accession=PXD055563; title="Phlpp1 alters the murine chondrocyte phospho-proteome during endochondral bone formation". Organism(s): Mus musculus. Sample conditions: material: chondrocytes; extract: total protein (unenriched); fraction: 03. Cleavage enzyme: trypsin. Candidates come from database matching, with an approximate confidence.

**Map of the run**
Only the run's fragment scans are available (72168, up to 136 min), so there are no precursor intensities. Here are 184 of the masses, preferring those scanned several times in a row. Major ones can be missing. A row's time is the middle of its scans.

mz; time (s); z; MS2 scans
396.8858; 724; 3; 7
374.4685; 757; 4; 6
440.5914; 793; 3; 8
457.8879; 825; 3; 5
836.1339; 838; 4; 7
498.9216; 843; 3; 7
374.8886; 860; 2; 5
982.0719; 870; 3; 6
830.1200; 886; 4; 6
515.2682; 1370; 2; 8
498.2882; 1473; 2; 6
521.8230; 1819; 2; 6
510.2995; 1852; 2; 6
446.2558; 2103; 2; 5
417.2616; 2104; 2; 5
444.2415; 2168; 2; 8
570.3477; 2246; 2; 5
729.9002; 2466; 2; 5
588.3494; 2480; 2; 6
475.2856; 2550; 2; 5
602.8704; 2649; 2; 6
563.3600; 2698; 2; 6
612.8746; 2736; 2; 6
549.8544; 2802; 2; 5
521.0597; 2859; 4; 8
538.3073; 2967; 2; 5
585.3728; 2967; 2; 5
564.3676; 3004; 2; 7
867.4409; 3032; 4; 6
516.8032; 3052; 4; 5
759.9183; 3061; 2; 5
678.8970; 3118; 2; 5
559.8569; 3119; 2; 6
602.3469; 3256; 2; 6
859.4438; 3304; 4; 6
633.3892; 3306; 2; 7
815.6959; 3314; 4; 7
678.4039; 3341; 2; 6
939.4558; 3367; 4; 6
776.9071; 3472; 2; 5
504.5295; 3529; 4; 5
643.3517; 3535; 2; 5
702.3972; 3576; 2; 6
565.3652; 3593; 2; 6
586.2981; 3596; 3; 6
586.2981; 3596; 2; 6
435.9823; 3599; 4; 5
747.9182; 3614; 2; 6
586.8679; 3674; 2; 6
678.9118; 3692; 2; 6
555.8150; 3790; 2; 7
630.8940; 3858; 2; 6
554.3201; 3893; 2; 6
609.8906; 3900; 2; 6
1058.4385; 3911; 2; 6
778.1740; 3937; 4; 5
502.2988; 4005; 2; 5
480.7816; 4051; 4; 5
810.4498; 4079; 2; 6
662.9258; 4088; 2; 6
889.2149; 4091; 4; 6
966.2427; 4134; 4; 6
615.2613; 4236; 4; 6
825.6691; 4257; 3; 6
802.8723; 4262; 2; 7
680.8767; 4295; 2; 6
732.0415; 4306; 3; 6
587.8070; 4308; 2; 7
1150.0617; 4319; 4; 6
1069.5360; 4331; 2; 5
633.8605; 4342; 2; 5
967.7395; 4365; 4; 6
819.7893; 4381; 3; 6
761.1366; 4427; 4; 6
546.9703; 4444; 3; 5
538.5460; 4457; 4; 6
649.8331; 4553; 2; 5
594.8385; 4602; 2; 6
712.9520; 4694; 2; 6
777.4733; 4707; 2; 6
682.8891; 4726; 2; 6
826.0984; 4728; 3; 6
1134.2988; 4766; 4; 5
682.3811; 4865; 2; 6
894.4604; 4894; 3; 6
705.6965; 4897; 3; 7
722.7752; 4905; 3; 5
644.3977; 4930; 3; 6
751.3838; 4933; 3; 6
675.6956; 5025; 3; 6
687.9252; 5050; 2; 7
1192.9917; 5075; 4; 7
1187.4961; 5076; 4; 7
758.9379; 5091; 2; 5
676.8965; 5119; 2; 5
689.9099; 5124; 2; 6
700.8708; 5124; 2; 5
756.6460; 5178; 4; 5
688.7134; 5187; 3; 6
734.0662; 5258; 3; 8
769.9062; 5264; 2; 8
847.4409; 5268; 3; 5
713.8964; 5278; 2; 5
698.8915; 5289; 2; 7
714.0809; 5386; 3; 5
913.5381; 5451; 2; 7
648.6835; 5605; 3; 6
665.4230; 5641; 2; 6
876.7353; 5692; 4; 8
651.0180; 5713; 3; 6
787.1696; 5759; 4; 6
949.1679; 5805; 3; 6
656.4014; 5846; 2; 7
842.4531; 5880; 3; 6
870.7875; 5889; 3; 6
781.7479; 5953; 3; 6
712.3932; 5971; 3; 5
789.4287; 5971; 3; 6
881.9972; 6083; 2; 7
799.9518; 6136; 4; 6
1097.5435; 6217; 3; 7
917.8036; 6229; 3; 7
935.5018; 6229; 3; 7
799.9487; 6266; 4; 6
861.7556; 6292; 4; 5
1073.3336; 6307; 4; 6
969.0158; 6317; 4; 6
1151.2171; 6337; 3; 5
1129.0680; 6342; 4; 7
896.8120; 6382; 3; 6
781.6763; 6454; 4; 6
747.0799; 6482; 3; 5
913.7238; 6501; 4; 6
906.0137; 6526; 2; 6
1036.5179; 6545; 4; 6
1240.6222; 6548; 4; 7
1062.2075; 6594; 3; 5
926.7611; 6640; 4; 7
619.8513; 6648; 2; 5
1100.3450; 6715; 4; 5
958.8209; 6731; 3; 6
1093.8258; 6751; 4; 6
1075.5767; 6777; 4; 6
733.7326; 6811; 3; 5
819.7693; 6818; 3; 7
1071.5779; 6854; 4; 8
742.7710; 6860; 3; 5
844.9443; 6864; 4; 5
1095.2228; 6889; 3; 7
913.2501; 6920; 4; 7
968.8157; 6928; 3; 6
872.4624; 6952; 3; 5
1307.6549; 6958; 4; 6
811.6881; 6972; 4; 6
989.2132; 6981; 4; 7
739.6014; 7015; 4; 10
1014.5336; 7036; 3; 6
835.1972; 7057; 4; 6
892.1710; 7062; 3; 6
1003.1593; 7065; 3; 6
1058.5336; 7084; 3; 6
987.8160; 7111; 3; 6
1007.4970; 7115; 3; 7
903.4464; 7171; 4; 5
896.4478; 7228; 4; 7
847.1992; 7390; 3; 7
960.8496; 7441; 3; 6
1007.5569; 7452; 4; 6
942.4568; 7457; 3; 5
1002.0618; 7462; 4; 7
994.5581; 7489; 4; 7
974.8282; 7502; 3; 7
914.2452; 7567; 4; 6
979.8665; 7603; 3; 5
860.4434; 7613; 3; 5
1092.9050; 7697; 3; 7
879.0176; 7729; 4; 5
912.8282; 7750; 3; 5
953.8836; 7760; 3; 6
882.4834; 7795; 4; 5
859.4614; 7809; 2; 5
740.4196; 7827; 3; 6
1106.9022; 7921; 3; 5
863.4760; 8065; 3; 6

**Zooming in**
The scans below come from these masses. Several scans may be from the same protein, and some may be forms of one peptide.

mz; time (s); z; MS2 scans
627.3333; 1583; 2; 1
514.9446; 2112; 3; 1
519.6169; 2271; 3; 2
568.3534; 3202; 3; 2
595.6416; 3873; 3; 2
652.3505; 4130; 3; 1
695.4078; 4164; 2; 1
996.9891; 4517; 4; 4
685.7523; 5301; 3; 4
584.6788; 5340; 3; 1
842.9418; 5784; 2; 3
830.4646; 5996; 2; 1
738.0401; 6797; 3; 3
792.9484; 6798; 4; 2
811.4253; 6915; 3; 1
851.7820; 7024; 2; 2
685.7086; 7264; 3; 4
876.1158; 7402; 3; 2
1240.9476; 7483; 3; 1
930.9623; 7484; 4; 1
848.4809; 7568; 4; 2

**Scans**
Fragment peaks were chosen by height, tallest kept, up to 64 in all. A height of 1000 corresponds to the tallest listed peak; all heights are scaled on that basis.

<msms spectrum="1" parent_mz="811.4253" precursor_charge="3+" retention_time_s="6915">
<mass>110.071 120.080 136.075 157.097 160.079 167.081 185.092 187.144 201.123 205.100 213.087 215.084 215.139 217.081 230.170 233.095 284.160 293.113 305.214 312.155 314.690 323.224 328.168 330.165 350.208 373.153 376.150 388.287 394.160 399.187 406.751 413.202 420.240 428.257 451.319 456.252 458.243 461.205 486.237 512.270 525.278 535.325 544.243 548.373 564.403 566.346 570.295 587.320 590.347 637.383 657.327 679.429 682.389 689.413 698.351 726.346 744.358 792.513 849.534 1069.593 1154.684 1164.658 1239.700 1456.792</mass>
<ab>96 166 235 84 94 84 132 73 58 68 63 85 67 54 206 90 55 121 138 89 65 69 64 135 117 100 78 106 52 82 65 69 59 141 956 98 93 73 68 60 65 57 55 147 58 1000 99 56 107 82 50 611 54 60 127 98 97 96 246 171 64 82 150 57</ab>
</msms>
Peak identities: {"immonium Y": 136.075, "int. PS-CO": 157.097, "int. PS-H2O": 167.081, "int. PS": 185.092, "int. TL-CO": 187.144, "int. LS": 201.123, "a2": 205.100, "b2-H2O": 215.084, "int. TL": 215.139, "int. DT": 217.081, "b2": 233.095, "int. YE": 293.113, "tag ion": 305.214, "int. TLD-H2O": 312.155, "b3-H2O": 328.168, "int. TLD": 330.165, "int. PSMG": 373.153, "int. YET-H2O": 376.150, "int. YET": 394.160, "y1": 451.319, "b4": 461.205, "int. PSMGL": 486.237, "b5-H2O": 544.243, "y2": 566.346, "b6-H2O": 657.327, "y3": 679.429, "b7-H2O": 744.358, "y4": 792.513, "y5": 849.534, "y8": 1164.658}
Best hit: MTLDTLSIYETPSMGLLDK[TMTpro] [0.90]
From: Eukaryotic translation initiation factor 3 subunit B (Eif3b, Q8JZQ9)

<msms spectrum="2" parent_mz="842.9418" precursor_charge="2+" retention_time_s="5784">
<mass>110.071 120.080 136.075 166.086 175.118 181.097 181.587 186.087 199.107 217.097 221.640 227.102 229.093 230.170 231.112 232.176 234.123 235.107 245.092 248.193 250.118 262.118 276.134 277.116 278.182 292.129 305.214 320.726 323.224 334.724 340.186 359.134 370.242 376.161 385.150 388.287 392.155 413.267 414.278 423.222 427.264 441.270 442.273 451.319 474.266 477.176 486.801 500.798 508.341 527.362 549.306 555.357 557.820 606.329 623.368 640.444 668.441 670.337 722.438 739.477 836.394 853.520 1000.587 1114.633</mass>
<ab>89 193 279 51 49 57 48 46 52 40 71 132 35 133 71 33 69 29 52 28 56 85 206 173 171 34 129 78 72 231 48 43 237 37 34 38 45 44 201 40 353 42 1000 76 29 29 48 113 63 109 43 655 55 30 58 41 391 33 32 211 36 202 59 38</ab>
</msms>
Peak identities: {"immonium H": 110.071, "immonium F": 120.080, "immonium Y": 136.075, "y1": 166.086, "int. AN": 186.087, "int. NN": 229.093, "int. NF-CO": 234.123, "int. NF": 262.118, "y2-H2O": 276.134, "y2-NH3": 277.116, "int. YQ": 292.129, "tag ion": 305.214, "int. NFN": 376.161, "int. NNY": 392.155, "a1": 414.278, "b5 2+": 427.264, "b1": 442.273, "b6 2+": 500.798, "a2": 527.362, "b7-NH3 2+": 549.306, "b2": 555.357, "b7 2+": 557.820, "b8-NH3 2+": 606.329, "a3": 640.444, "b3": 668.441, "b4": 739.477, "b5": 853.520, "b6": 1000.587, "b7": 1114.633}
Best hit: [TMTpro]-HILANFNNYQF [0.99]
From: Translationally-controlled tumor protein (Tpt1, P63028)

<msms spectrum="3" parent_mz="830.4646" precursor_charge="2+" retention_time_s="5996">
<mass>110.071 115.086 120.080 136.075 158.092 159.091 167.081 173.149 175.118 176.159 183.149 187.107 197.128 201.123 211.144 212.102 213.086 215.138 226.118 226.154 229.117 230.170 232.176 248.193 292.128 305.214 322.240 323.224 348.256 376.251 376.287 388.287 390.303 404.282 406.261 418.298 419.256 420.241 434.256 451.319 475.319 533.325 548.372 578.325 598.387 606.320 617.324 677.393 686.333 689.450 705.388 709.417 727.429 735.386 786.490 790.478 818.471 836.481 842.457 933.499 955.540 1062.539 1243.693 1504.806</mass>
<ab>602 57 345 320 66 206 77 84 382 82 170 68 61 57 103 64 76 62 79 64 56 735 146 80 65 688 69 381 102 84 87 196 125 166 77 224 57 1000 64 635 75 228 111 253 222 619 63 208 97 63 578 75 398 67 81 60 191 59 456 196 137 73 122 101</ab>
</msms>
Peak identities: {"immonium F": 120.080, "immonium W": 159.091, "int. LN[Deamidated]-CO": 201.123, "int. LN[Deamidated]": 229.117, "tag ion": 305.214, "b1": 420.241, "y1": 451.319, "a2": 578.325, "y2": 598.387, "b2": 606.320, "a3": 677.393, "b3": 705.388, "y3-H2O": 709.417, "y3": 727.429, "a4": 790.478, "b4": 818.471, "y4": 842.457, "b5": 933.499, "y5": 955.540, "b6": 1062.539}
Best hit: [TMTpro]-DWVLN[Deamidated]EFK[TMTpro] [0.99]
From: Probable ATP-dependent RNA helicase DDX5 (Ddx5, Q61656)

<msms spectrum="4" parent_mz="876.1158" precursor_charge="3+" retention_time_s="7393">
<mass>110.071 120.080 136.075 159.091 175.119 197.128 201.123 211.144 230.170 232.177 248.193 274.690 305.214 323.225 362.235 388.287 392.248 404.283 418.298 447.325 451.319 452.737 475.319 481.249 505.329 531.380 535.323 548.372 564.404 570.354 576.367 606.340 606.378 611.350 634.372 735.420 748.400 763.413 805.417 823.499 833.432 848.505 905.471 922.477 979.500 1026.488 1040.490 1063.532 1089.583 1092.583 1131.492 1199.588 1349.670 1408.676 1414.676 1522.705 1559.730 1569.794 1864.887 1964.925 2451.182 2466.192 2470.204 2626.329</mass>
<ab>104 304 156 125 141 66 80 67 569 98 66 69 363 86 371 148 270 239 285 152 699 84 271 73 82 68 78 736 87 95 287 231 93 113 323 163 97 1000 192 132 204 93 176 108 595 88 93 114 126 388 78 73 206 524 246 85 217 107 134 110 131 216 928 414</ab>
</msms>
Peak identities: {"immonium Y": 136.075, "immonium W": 159.091, "y2 2+": 274.690, "tag ion": 305.214, "b1": 362.235, "a2": 447.325, "y1": 451.319, "b2": 475.319, "y2": 548.372, "b3": 576.367, "b7": 1063.532, "y8": 1349.670, "b11": 1559.730, "y13": 1864.887, "b14": 1964.925, "precursor": 2626.329}
Best hit: [TMTpro]-GITWGEDTLMEYLENPK[TMTpro] and a sodium ion in place of a proton (+21.982 Da), position not fixed by the fragments [0.90]
From: Cytochrome c, somatic (Cycs, P62897)

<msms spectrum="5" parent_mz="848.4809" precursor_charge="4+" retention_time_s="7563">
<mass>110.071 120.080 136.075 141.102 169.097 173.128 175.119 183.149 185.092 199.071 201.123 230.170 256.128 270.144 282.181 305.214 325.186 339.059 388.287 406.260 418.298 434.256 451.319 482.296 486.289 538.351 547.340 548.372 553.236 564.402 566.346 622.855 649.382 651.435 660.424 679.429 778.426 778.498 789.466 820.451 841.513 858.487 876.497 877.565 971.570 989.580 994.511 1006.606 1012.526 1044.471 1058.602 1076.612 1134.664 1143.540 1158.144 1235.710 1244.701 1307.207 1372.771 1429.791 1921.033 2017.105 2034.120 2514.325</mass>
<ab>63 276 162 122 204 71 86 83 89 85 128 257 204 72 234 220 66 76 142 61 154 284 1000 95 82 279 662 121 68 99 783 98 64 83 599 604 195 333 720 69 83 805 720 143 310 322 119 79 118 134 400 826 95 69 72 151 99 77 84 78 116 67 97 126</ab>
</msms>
Peak identities: {"immonium H": 110.071, "immonium Y": 136.075, "int. PA-CO": 141.102, "int. PA": 169.097, "int. SI-CO": 173.128, "int. SP": 185.092, "int. SI": 201.123, "int. SPA": 256.128, "int. PAL": 282.181, "tag ion": 305.214, "a1": 406.260, "b1": 434.256, "y1": 451.319, "int. PALLS": 482.296, "b2": 547.340, "y2": 566.346, "b3": 660.424, "y3": 679.429, "y4": 778.498, "b4": 789.466, "b5-H2O": 858.487, "b5": 876.497, "y5": 877.565, "b6-H2O": 971.570, "b6": 989.580, "y6": 1006.606, "b7-H2O": 1058.602, "b7": 1076.612, "y7": 1134.664, "y18 2+": 1158.144, "y8": 1235.710, "b9": 1244.701, "b21 2+": 1307.207, "y9": 1372.771, "y10": 1429.791, "y14": 1921.033, "y15-NH3": 2017.105, "y15": 2034.120, "b20": 2514.325}
Best hit: [TMTpro]-ELLESISPALLSYLQGHTQEVVLDK[TMTpro] [0.99]
From: Pumilio homolog 3 (Pum3, Q8BKS9)

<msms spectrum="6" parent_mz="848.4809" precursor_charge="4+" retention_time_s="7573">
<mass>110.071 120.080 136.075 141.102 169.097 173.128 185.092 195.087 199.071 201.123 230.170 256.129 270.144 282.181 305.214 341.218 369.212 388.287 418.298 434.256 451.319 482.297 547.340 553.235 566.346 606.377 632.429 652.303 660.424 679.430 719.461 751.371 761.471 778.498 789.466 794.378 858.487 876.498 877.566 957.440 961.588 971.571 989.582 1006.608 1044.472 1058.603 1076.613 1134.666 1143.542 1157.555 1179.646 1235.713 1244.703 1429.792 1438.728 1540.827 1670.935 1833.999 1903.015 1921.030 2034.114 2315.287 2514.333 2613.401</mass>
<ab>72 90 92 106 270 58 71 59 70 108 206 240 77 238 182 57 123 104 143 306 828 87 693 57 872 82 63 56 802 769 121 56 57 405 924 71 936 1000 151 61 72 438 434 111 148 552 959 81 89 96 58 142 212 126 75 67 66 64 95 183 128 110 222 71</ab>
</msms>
The same precursor as scan 5 and at about the same time. Shared peaks include scan 5's y4, y5, y6, y7, y8, y10, y14 and y15.
Peak identities: {"immonium H": 110.071, "immonium Y": 136.075, "int. PA-CO": 141.102, "int. PA": 169.097, "int. SI-CO": 173.128, "int. SP": 185.092, "int. GH": 195.087, "int. SI": 201.123, "int. SPA": 256.129, "int. PAL": 282.181, "tag ion": 305.214, "int. ISPA": 369.212, "b1": 434.256, "y1": 451.319, "int. PALLS": 482.297, "b2": 547.340, "y2": 566.346, "a3": 632.429, "b3": 660.424, "y3": 679.430, "y4-NH3": 761.471, "y4": 778.498, "b4": 789.466, "b5-H2O": 858.487, "b5": 876.498, "y5": 877.566, "a6": 961.588, "b6-H2O": 971.571, "b6": 989.582, "y6": 1006.608, "b7-H2O": 1058.603, "b7": 1076.613, "y7": 1134.666, "y8": 1235.713, "b9": 1244.703, "y10": 1429.792, "y11-NH3": 1540.827, "y12": 1670.935, "y13": 1833.999, "y14-H2O": 1903.015, "y14": 1921.030, "y15": 2034.114, "y18": 2315.287, "b20": 2514.333, "b21": 2613.401}
Best hit: [TMTpro]-ELLESISPALLSYLQGHTQEVVLDK[TMTpro] [0.99]
From: Pumilio homolog 3 (Pum3, Q8BKS9)

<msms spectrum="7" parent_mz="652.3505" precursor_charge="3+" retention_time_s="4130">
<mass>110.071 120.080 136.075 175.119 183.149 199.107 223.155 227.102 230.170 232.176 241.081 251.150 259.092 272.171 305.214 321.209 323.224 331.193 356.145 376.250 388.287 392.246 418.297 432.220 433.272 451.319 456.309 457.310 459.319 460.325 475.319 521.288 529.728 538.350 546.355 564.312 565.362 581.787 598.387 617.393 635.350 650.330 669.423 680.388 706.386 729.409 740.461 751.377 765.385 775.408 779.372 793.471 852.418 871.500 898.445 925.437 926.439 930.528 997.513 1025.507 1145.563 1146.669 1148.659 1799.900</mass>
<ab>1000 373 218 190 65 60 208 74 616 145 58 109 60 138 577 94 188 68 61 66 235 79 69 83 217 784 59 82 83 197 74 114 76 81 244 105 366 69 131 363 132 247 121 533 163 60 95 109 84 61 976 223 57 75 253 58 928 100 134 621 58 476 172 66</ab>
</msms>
Peak identities: {"immonium H": 110.071, "immonium F": 120.080, "int. HI-CO": 223.155, "int. EE-H2O": 241.081, "int. HI": 251.150, "int. EE": 259.092, "tag ion": 305.214, "b1": 392.246, "y1": 451.319, "b2": 521.288, "y2": 565.362, "b7 2+": 581.787, "b3": 650.330, "y3": 680.388, "a4": 751.377, "b4": 779.372, "y4": 793.471, "a5": 898.445, "b5": 926.439, "y5": 930.528, "a6": 997.513, "b6": 1025.507}
Best hit: [TMTpro]-SEEEFVHIN[Deamidated]NK[TMTpro] [0.98]
From: Lysine--tRNA ligase (Kars1, Q99MN1)

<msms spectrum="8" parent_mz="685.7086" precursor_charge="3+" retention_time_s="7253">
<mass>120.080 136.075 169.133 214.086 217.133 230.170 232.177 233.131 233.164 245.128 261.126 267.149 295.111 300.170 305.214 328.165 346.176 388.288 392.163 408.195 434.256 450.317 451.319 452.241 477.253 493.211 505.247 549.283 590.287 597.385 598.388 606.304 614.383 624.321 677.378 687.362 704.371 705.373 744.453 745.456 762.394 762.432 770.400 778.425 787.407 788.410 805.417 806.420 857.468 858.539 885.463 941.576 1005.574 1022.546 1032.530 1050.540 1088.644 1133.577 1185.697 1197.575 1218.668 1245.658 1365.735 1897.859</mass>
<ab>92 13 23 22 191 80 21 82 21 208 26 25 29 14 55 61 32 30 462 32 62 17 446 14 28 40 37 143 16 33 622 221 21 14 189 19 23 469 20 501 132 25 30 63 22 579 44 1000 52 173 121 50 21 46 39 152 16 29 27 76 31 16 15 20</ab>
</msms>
Peak identities: {"immonium F": 120.080, "int. PF-CO": 217.133, "int. M[Oxidation]I-CO": 233.131, "int. PF": 245.128, "int. M[Oxidation]I": 261.126, "int. FM[Oxidation]": 295.111, "tag ion": 305.214, "int. TPF-H2O": 328.165, "int. TPF": 346.176, "int. PFM[Oxidation]": 392.163, "int. FM[Oxidation]I": 408.195, "b1": 434.256, "y1": 451.319, "int. TPFM[Oxidation]": 493.211, "int. PFM[Oxidation]I": 505.247, "b2": 549.283, "y2": 598.388, "b3": 606.304, "a4": 677.378, "b4-H2O": 687.362, "b4": 705.373, "y3": 745.456, "a5": 778.425, "b5-H2O": 788.410, "b5": 806.420, "y4": 858.539, "b6-H2O": 885.463, "y5-CH4SO": 941.576, "y5": 1005.574, "a7": 1022.546, "b7-H2O": 1032.530, "b7": 1050.540, "y6-CH4SO": 1088.644, "b8-CH4SO": 1133.577, "y7-CH4SO": 1185.697, "b8": 1197.575}
Best hit: [TMTpro]-EDGVTPFM[Oxidation]IFFK[TMTpro] [0.99]
From: Translationally-controlled tumor protein (Tpt1, P63028)

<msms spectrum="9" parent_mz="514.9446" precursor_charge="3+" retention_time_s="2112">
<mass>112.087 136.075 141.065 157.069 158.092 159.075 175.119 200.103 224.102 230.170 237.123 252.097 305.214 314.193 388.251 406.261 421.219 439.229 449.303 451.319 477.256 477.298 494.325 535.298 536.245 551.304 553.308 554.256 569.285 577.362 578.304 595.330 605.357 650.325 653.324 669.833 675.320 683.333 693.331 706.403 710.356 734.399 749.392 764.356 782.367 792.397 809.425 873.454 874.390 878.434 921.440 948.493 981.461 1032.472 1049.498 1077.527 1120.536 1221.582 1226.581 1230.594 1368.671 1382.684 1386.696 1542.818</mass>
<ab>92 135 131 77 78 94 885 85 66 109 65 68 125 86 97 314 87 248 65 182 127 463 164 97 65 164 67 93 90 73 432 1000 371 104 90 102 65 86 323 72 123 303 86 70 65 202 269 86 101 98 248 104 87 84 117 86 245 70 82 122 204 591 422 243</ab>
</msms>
Peak identities: {"immonium R-NH3": 112.087, "immonium Y": 136.075, "y1-NH3": 158.092, "y1": 175.119, "int. AQ": 200.103, "tag ion": 305.214, "y2-NH3": 314.193, "b1": 406.261, "int. TYR": 421.219, "a2": 449.303, "y3-NH3": 477.256, "b2": 477.298, "int. DTYR": 536.245, "y9 2+": 569.285, "a3": 577.362, "y4-NH3": 578.304, "y4": 595.330, "b3": 605.357, "y5-NH3": 693.331, "a4": 706.403, "y5": 710.356, "b4": 734.399, "y6-NH3": 792.397, "y6": 809.425, "y7-NH3": 921.440, "b6": 948.493, "y8-NH3": 1049.498, "y9-NH3": 1120.536, "precursor": 1542.818}
Best hit: [TMTpro]-TAQEVDTYRR [0.99]
From: Probable ATP-dependent RNA helicase DDX5 (Ddx5, Q61656)

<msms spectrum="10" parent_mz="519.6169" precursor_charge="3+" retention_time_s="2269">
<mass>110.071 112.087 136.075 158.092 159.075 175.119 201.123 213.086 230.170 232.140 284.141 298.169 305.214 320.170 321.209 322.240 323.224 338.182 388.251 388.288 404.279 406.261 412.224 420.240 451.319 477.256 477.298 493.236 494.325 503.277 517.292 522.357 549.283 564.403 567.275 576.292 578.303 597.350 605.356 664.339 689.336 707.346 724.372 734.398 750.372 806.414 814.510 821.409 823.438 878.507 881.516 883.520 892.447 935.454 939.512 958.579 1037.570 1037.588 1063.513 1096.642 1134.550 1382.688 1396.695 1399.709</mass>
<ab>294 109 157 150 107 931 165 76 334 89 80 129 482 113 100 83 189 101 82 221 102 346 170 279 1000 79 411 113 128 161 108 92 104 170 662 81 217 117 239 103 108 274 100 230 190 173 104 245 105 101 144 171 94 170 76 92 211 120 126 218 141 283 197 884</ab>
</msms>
Peak identities: no assignments
Best hit: none found

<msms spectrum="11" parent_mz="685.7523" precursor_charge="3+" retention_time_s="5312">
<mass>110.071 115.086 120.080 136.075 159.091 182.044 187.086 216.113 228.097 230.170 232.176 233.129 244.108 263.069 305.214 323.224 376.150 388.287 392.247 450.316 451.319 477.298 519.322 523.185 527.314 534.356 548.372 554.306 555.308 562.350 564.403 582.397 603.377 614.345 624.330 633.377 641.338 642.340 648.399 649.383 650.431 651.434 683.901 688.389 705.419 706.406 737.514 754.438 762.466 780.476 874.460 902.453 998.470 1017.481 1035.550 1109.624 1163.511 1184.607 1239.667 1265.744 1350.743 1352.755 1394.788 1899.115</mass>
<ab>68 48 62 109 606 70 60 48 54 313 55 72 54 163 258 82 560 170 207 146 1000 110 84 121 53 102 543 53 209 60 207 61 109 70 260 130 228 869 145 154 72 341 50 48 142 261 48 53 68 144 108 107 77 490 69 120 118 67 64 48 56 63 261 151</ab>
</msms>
Peak identities: {"immonium W": 159.091, "tag ion": 305.214, "y1": 451.319, "b3 2+": 519.322, "y2": 548.372, "b5 2+": 633.377, "b1": 737.514, "b7 2+": 754.438, "b5": 1265.744, "b6": 1394.788}
Best hit: [TMTpro]-K[TMTpro]WNLDELPK[TMTpro] [0.99]
From: Probable ATP-dependent RNA helicase DDX5 (Ddx5, Q61656)
Probably mixed in: [TMTpro]-SYSPYDM[Oxidation]LESIK[TMTpro] [z=3] - b2 555.308, y2 564.403, b3 642.340, y3 651.434, y4 780.476, b5 902.453, b6 1017.481

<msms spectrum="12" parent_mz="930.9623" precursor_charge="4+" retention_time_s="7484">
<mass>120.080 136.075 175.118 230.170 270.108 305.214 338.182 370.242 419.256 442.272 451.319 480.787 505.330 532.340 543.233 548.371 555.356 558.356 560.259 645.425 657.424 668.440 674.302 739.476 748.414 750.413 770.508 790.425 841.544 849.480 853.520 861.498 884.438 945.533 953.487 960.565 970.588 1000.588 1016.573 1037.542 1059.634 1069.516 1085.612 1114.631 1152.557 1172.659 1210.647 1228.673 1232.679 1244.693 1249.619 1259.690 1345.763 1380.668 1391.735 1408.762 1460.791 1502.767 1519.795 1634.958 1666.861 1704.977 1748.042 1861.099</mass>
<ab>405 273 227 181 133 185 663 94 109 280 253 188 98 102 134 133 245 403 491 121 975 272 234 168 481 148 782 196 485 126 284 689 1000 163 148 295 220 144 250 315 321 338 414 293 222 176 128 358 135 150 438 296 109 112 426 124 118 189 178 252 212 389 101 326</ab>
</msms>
Compared with scan 2, this peptide measures about 2035.95 Da heavier. Shared peaks include that scan's b1, b2, b3, b4, b5, b6 and b7.
Peak identities: {"immonium F": 120.080, "immonium Y": 136.075, "y1": 175.118, "int. PDG": 270.108, "tag ion": 305.214, "y2": 338.182, "b4 2+": 370.242, "b1": 442.272, "b2": 555.356, "b3": 668.440, "b4": 739.476, "y6": 750.413, "y7": 849.480, "b5": 853.520, "b6": 1000.588, "y9": 1037.542, "b7": 1114.631, "b8": 1228.673, "y11": 1249.619, "b9": 1391.735, "b10-NH3": 1502.767, "b10": 1519.795, "b11": 1666.861}
Best hit: [TMTpro]-HILANFNNYQFFIGENMNPDGMVALLDYR [0.99]
From: Translationally-controlled tumor protein (Tpt1, P63028)

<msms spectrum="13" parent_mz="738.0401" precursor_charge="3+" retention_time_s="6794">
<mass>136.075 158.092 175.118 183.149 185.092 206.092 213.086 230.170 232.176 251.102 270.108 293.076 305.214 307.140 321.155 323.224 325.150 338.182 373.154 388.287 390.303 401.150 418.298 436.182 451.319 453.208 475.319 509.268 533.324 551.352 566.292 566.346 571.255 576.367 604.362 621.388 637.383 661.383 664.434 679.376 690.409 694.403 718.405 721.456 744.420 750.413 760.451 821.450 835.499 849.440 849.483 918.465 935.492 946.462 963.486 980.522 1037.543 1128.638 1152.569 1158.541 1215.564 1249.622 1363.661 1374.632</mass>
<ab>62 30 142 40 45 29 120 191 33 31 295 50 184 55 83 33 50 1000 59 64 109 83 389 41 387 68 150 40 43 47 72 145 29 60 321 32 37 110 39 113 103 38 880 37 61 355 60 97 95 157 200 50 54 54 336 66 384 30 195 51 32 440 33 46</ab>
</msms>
Against scan 12, this peptide measures about 1508.72 Da lighter. The peaks in common include that scan's y1, y2, y6, y7, y9 and y11.
Peak identities: {"immonium Y": 136.075, "y1-NH3": 158.092, "y1": 175.118, "int. PD-CO": 185.092, "int. PD": 213.086, "int. PDG": 270.108, "tag ion": 305.214, "y2-NH3": 321.155, "y2": 338.182, "a1": 390.303, "int. PDGM": 401.150, "b1": 418.298, "y3-NH3": 436.182, "y3": 453.208, "b2": 475.319, "y4": 566.292, "int. PDGMVA": 571.255, "a3": 576.367, "b3": 604.362, "y5": 679.376, "a4": 690.409, "b4": 718.405, "y6": 750.413, "a5": 821.450, "b5": 849.440, "y7": 849.483, "a6": 935.492, "b6-NH3": 946.462, "b6": 963.486, "y8": 980.522, "y9": 1037.543, "y10": 1152.569, "b8-NH3": 1158.541, "b9-NH3": 1215.564, "y11": 1249.622, "y12": 1363.661}
Best hit: [TMTpro]-IGENMNPDGMVALLDYR [0.99]
From: Translationally-controlled tumor protein (Tpt1, P63028)

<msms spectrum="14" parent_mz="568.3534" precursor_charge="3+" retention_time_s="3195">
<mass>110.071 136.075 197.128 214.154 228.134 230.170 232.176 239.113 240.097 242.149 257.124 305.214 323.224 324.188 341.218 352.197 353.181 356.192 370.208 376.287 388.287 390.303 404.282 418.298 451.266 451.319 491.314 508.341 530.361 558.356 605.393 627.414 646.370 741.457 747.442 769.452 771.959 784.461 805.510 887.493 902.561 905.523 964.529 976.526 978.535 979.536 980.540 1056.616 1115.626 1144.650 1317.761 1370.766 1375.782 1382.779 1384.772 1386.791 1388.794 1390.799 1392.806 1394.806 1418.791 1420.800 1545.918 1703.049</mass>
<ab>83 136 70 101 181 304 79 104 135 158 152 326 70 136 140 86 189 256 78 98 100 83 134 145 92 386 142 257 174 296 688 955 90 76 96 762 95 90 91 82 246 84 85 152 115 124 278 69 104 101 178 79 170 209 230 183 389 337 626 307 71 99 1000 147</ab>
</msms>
Peak identities: {"tag ion": 305.214, "a1": 376.287, "b1": 404.282, "y1": 451.319, "b2": 491.314, "b5-NH3": 784.461, "y5": 805.510, "y6": 902.561, "precursor": 1703.049}
Best hit: [TMTpro]-VSPGRPPGSIK[TMTpro] [0.90]
From: UPF0461 protein C5orf24 homolog (Q80X32)

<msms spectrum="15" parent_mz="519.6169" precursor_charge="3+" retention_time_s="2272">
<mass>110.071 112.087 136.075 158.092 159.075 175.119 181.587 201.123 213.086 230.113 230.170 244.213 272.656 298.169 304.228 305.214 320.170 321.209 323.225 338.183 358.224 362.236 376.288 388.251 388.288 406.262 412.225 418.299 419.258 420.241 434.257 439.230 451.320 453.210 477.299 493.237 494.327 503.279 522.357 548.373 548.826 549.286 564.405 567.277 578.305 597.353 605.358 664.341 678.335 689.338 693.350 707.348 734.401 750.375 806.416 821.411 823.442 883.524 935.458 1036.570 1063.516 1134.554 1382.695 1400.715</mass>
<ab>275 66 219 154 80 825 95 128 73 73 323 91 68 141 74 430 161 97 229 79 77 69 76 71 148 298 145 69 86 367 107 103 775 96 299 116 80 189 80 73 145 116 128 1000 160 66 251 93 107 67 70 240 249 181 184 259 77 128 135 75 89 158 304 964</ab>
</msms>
Peak identities: no assignments
Best hit: unidentified

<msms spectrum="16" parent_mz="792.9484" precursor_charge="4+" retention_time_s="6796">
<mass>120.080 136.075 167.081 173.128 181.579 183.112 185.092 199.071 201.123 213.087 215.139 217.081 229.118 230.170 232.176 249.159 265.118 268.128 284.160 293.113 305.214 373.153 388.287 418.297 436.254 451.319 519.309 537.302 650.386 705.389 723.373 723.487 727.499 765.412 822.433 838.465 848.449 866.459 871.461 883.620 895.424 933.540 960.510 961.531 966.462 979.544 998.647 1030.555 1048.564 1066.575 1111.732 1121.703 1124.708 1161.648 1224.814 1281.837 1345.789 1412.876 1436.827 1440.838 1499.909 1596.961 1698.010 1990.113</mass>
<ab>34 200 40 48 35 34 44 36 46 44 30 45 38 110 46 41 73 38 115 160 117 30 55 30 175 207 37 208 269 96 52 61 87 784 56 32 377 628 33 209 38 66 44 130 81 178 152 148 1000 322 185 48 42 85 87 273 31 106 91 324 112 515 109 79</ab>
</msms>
Peak identities: {"immonium Y": 136.075, "int. PS-H2O": 167.081, "int. LS-CO": 173.128, "int. LS-H2O": 183.112, "int. PS": 185.092, "int. DT-H2O": 199.071, "int. LS": 201.123, "int. TL": 215.139, "int. DT": 217.081, "int. LD": 229.118, "int. YE-CO": 265.118, "int. YE": 293.113, "tag ion": 305.214, "int. PSMG": 373.153, "b1": 436.254, "y1": 451.319, "b2": 537.302, "b3": 650.386, "b4": 765.412, "a5": 838.465, "b5-H2O": 848.449, "b5": 866.459, "y2": 883.620, "b6-H2O": 961.531, "b6": 979.544, "y3": 998.647, "b7-H2O": 1048.564, "b7": 1066.575, "y4": 1111.732, "b8-H2O": 1161.648, "y5": 1224.814, "y6": 1281.837, "y7": 1412.876, "y8": 1499.909, "y9": 1596.961, "y10": 1698.010, "y12": 1990.113}
Best hit: [TMTpro]-MTLDTLSIYETPSMGLLDK[TMTpro]K[TMTpro] [0.99]
From: Eukaryotic translation initiation factor 3 subunit B (Eif3b, Q8JZQ9)

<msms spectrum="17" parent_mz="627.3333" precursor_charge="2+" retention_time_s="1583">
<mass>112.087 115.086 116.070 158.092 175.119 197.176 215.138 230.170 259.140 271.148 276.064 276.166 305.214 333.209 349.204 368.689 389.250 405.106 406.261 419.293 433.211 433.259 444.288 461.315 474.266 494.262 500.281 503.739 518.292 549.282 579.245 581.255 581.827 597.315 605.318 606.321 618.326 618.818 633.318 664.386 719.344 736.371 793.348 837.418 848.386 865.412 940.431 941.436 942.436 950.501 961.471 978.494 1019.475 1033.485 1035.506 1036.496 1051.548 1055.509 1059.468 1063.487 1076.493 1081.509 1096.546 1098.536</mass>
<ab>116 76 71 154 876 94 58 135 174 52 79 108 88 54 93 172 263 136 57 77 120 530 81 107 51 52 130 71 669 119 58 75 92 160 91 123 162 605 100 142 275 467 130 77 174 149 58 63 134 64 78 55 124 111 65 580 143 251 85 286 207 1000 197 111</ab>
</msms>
Peak identities: {"immonium R-NH3": 112.087, "y1-NH3": 158.092, "y1": 175.119, "int. LT": 215.138, "y2-NH3": 259.140, "int. C[Carbamidomethyl]D": 276.064, "y2": 276.166, "tag ion": 305.214, "y3": 389.250, "int. C[Carbamidomethyl]DE": 405.106, "b4 2+": 433.211, "b1": 461.315, "y4-H2O": 500.281, "y4": 518.292, "precursor-H2O 2+": 618.326, "precursor-NH3 2+": 618.818, "y5": 633.318, "b3-NH3": 719.344, "b3": 736.371, "y6": 793.348, "a4": 837.418, "b4-NH3": 848.386, "b4": 865.412, "a5": 950.501, "b5-NH3": 961.471, "b5": 978.494}
Best hit: [TMTpro]-RC[Carbamidomethyl]DELTR [0.99]
From: Probable ATP-dependent RNA helicase DDX5 (Ddx5, Q61656)

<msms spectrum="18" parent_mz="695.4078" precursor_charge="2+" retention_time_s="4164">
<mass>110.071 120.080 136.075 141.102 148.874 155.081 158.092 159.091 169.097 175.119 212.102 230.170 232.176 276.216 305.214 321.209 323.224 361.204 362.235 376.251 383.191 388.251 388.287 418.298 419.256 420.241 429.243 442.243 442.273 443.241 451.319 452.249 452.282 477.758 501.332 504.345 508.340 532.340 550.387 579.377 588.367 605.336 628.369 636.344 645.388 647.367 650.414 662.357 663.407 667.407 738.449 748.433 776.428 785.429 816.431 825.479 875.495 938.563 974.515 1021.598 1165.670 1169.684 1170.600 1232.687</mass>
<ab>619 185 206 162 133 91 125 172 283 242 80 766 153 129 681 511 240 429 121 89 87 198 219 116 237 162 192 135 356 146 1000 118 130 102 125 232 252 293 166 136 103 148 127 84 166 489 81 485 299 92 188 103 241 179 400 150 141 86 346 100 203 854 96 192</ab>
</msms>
Peak identities: {"tag ion": 305.214, "y1": 451.319, "b1": 452.249, "b2-CH4SO": 501.332, "y2": 550.387, "b3-CH4SO": 588.367, "b4-CH4SO": 645.388, "precursor-CH4SO 2+": 663.407, "y4": 738.449, "b5-CH4SO": 776.428, "y5": 825.479, "b6-CH4SO": 875.495, "y6": 938.563}
Best hit: [TMTpro]-M[Oxidation]LSGMVK[TMTpro] [0.90]
From: Lysine--tRNA ligase (Kars1, Q99MN1)

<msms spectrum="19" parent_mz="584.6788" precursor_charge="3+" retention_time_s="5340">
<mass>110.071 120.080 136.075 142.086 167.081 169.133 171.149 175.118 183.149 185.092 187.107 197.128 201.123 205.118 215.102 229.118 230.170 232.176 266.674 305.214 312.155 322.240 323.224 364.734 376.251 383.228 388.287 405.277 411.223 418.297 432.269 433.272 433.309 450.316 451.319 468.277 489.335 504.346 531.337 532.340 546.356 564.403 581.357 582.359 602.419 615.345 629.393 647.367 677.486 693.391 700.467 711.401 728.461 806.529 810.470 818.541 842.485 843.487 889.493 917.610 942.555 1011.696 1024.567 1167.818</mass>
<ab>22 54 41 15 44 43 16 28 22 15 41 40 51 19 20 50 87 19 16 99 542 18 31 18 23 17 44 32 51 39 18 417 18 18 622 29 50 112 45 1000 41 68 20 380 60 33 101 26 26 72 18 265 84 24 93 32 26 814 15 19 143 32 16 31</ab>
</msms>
Peak identities: {"int. VP-CO": 169.133, "int. VD-CO": 187.107, "int. VP": 197.128, "int. VE-CO": 201.123, "int. VD": 215.102, "int. VE": 229.118, "tag ion": 305.214, "int. PVD": 312.155, "a1": 405.277, "int. VPVD": 411.223, "b1": 433.272, "y1-H2O": 433.309, "y1": 451.319, "a2": 504.346, "b2": 532.340, "y2": 582.359, "b3": 629.393, "y3-H2O": 693.391, "a4": 700.467, "y3": 711.401, "b4": 728.461, "y4": 810.470, "b5": 843.487, "b6": 942.555, "y6": 1024.567}
Best hit: [TMTpro]-QVPVDVVEMK[TMTpro] [0.99]
From: Eukaryotic translation initiation factor 3 subunit B (Eif3b, Q8JZQ9)

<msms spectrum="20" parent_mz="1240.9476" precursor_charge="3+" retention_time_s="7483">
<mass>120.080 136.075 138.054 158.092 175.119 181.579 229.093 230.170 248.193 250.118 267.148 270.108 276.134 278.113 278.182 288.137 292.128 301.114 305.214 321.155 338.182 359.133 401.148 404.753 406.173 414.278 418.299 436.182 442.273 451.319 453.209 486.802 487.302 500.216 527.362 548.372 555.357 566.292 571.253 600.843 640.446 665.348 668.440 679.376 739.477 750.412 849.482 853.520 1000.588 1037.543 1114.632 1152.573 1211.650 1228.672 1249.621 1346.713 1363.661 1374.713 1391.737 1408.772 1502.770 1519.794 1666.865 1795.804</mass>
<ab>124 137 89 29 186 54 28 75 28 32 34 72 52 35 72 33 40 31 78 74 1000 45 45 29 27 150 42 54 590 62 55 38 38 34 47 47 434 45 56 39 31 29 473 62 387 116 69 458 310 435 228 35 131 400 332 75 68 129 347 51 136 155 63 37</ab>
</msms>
Same neutral mass as scan 12, in a different charge state and at about the same time. Recurring here: that scan's b10, b11, y1, y2, y6, y7, y9 and y11.
Peak identities: {"immonium F": 120.080, "immonium Y": 136.075, "y1-NH3": 158.092, "y1": 175.119, "int. NN": 229.093, "int. NY-CO": 250.118, "int. PDG": 270.108, "int. QF": 276.134, "int. NY": 278.113, "b2 2+": 278.182, "int. GMV": 288.137, "int. YQ": 292.128, "int. GEN": 301.114, "tag ion": 305.214, "y2-NH3": 321.155, "y2": 338.182, "int. PDGM": 401.148, "int. NYQ": 406.173, "a1": 414.278, "y3-NH3": 436.182, "b1": 442.273, "y3": 453.209, "int. PDGMV": 500.216, "a2": 527.362, "b2": 555.357, "y4": 566.292, "int. PDGMVA": 571.253, "a3": 640.446, "b3": 668.440, "y5": 679.376, "b4": 739.477, "y6": 750.412, "y7": 849.482, "b5": 853.520, "b6": 1000.588, "y9": 1037.543, "b7": 1114.632, "y10": 1152.573, "b8-NH3": 1211.650, "b8": 1228.672, "y11": 1249.621, "y12": 1363.661, "b9-NH3": 1374.713, "b9": 1391.737, "b10-NH3": 1502.770, "b10": 1519.794, "b11": 1666.865}
Best hit: [TMTpro]-HILANFNNYQFFIGENMNPDGMVALLDYR [0.99]
From: Translationally-controlled tumor protein (Tpt1, P63028)

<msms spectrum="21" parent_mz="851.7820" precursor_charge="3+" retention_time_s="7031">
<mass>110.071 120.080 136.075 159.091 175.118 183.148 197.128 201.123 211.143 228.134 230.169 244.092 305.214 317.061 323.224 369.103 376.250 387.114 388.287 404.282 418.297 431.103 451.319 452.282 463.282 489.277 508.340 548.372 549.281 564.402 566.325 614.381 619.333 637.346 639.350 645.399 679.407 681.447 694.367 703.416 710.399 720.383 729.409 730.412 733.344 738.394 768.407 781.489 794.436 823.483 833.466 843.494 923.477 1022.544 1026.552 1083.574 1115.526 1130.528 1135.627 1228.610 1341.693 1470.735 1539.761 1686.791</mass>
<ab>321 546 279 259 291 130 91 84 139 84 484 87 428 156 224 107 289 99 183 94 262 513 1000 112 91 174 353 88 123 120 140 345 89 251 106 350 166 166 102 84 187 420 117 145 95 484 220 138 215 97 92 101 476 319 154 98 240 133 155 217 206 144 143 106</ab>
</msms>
Peak identities: {"immonium H": 110.071, "immonium F": 120.080, "immonium W": 159.091, "tag ion": 305.214, "y1": 451.319, "b1": 452.282, "y2": 508.340, "b2": 566.325, "y3": 645.399, "b3": 679.407, "b4": 794.436, "b5": 923.477, "b6": 1022.544, "b7": 1135.627}
Best hit: [TMTpro]-FNIDEVLQEWEAEHGK[TMTpro] selected as M+1 [0.99]
From: REST corepressor 1 (Rcor1, Q8CFE3)

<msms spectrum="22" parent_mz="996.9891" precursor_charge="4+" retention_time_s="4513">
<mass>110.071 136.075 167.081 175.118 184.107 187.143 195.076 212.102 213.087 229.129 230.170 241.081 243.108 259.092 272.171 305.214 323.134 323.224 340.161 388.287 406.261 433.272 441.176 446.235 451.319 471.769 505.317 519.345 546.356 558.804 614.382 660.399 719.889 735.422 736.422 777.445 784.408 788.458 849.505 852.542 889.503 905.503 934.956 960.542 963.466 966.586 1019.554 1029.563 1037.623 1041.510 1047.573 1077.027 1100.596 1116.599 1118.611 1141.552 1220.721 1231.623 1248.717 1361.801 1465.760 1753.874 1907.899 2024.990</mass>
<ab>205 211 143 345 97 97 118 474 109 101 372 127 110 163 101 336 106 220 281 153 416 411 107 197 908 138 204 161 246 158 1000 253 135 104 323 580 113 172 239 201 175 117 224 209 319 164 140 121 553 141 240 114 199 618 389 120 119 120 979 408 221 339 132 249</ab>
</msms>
Peak identities: {"immonium H": 110.071, "immonium Y": 136.075, "int. PN-CO": 184.107, "int. PN": 212.102, "int. DP": 213.087, "int. EE-H2O": 241.081, "int. NQ": 243.108, "int. EE": 259.092, "tag ion": 305.214, "int. PNQ": 340.161, "b1": 433.272, "y1": 451.319, "b2": 546.356, "y6 2+": 558.804, "y2": 614.382, "b3": 660.399, "y3": 777.445, "b12 2+": 784.408, "b4": 788.458, "b5": 889.503, "y4": 905.503, "b15 2+": 934.956, "b6": 960.542, "b16 2+": 963.466, "y5": 1019.554, "b7-H2O": 1029.563, "b18 2+": 1041.510, "b7": 1047.573, "b19 2+": 1077.027, "b8-H2O": 1100.596, "y6": 1116.599, "b8": 1118.611, "b20 2+": 1141.552, "y7": 1231.623, "b14": 1753.874, "b16-H2O": 1907.899, "b17": 2024.990}
Best hit: [TMTpro]-QLNQTASAPNHTADN[Deamidated]GVGAEEETLDPNQYYK[TMTpro] [0.95]
From: Lysine--tRNA ligase (Kars1, Q99MN1)

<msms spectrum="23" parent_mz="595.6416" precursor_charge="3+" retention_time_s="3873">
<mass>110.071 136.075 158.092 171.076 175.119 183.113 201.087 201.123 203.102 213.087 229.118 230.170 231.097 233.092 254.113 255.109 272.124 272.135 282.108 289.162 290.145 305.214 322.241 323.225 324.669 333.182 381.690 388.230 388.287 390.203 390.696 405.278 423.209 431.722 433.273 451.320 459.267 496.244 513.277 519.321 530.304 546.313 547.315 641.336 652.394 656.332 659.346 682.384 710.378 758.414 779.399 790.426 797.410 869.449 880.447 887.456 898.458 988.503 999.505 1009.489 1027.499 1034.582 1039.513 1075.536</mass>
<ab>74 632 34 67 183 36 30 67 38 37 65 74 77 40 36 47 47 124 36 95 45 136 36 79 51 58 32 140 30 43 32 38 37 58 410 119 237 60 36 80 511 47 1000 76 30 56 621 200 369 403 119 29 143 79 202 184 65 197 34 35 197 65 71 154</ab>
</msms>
Peak identities: {"immonium Y": 136.075, "y1-NH3": 158.092, "y1": 175.119, "int. EA": 201.087, "int. EV-CO": 201.123, "int. TE-CO": 203.102, "int. TE-H2O": 213.087, "int. EV": 229.118, "int. TE": 231.097, "int. EAA-H2O": 254.113, "int. EAA": 272.124, "y2-NH3": 272.135, "y2": 289.162, "tag ion": 305.214, "y3": 388.230, "a1": 405.278, "b1": 433.273, "y4": 459.267, "y5-NH3": 513.277, "a2": 519.321, "y5": 530.304, "b2": 547.315, "y6-H2O": 641.336, "y6": 659.346, "a3": 682.384, "b3": 710.378, "y7": 758.414, "b4-H2O": 779.399, "b4": 797.410, "y8-H2O": 869.449, "b5-H2O": 880.447, "y8": 887.456, "b5": 898.458, "y9": 988.503, "a6": 999.505, "b6-H2O": 1009.489, "b6": 1027.499, "y10": 1075.536}
Best hit: [TMTpro]-QNYSTEVEAAVNR [0.99]
From: Ferritin light chain 1 (Ftl1, P29391)

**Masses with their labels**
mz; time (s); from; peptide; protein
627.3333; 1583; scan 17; [TMTpro]-RC[Carbamidomethyl]DELTR; Ddx5
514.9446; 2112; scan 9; [TMTpro]-TAQEVDTYRR; Ddx5
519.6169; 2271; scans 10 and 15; unknown; -
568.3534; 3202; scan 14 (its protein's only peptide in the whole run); [TMTpro]-VSPGRPPGSIK[TMTpro]; UPF0461 protein C5orf24 homolog (Q80X32) (rests on one peptide)
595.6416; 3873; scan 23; [TMTpro]-QNYSTEVEAAVNR; Ftl1
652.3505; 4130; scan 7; [TMTpro]-SEEEFVHIN[Deamidated]NK[TMTpro]; Kars1
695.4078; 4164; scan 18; [TMTpro]-M[Oxidation]LSGMVK[TMTpro]; Kars1
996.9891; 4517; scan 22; [TMTpro]-QLNQTASAPNHTADN[Deamidated]GVGAEEETLDPNQYYK[TMTpro]; Kars1
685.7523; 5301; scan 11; [TMTpro]-K[TMTpro]WNLDELPK[TMTpro]; Ddx5
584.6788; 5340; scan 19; [TMTpro]-QVPVDVVEMK[TMTpro]; Eif3b
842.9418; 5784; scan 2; [TMTpro]-HILANFNNYQF; Tpt1
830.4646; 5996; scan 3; [TMTpro]-DWVLN[Deamidated]EFK[TMTpro]; Ddx5
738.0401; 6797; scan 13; [TMTpro]-IGENMNPDGMVALLDYR; Tpt1
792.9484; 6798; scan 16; [TMTpro]-MTLDTLSIYETPSMGLLDK[TMTpro]K[TMTpro]; Eif3b
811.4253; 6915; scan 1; MTLDTLSIYETPSMGLLDK[TMTpro]; Eif3b
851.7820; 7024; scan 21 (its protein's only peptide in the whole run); [TMTpro]-FNIDEVLQEWEAEHGK[TMTpro] selected as M+1; Rcor1 (rests on one peptide)
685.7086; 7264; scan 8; [TMTpro]-EDGVTPFM[Oxidation]IFFK[TMTpro]; Tpt1
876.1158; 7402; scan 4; [TMTpro]-GITWGEDTLMEYLENPK[TMTpro] plus a sodium ion in place of a proton (+21.982 Da), site not determined; Cycs
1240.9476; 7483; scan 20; [TMTpro]-HILANFNNYQFFIGENMNPDGMVALLDYR; Tpt1
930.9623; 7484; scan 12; [TMTpro]-HILANFNNYQFFIGENMNPDGMVALLDYR; Tpt1
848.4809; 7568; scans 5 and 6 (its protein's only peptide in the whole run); [TMTpro]-ELLESISPALLSYLQGHTQEVVLDK[TMTpro]; Pum3 (rests on one peptide)

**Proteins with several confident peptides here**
- Scans 1, 16 and 19: 3 peptides of Eukaryotic translation initiation factor 3 subunit B (Eif3b, Q8JZQ9). These scans cover residues 430-449 and 542-551 of its 803 residues.
- Scans 2, 8, 12, 13 and 20: 4 peptides of Translationally-controlled tumor protein (Tpt1, P63028). These scans cover residues 124-164 of its 172 residues.
- Scans 3, 9, 11 and 17: 4 peptides of Probable ATP-dependent RNA helicase DDX5 (Ddx5, Q61656). These scans cover residues 45-53, 69-78, 353-359 and 381-388 of its 614 residues.
- Scans 7, 18 and 22: 3 peptides of Lysine--tRNA ligase (Kars1, Q99MN1). These scans cover residues 46-76, 163-173 and 355-361 of its 595 residues.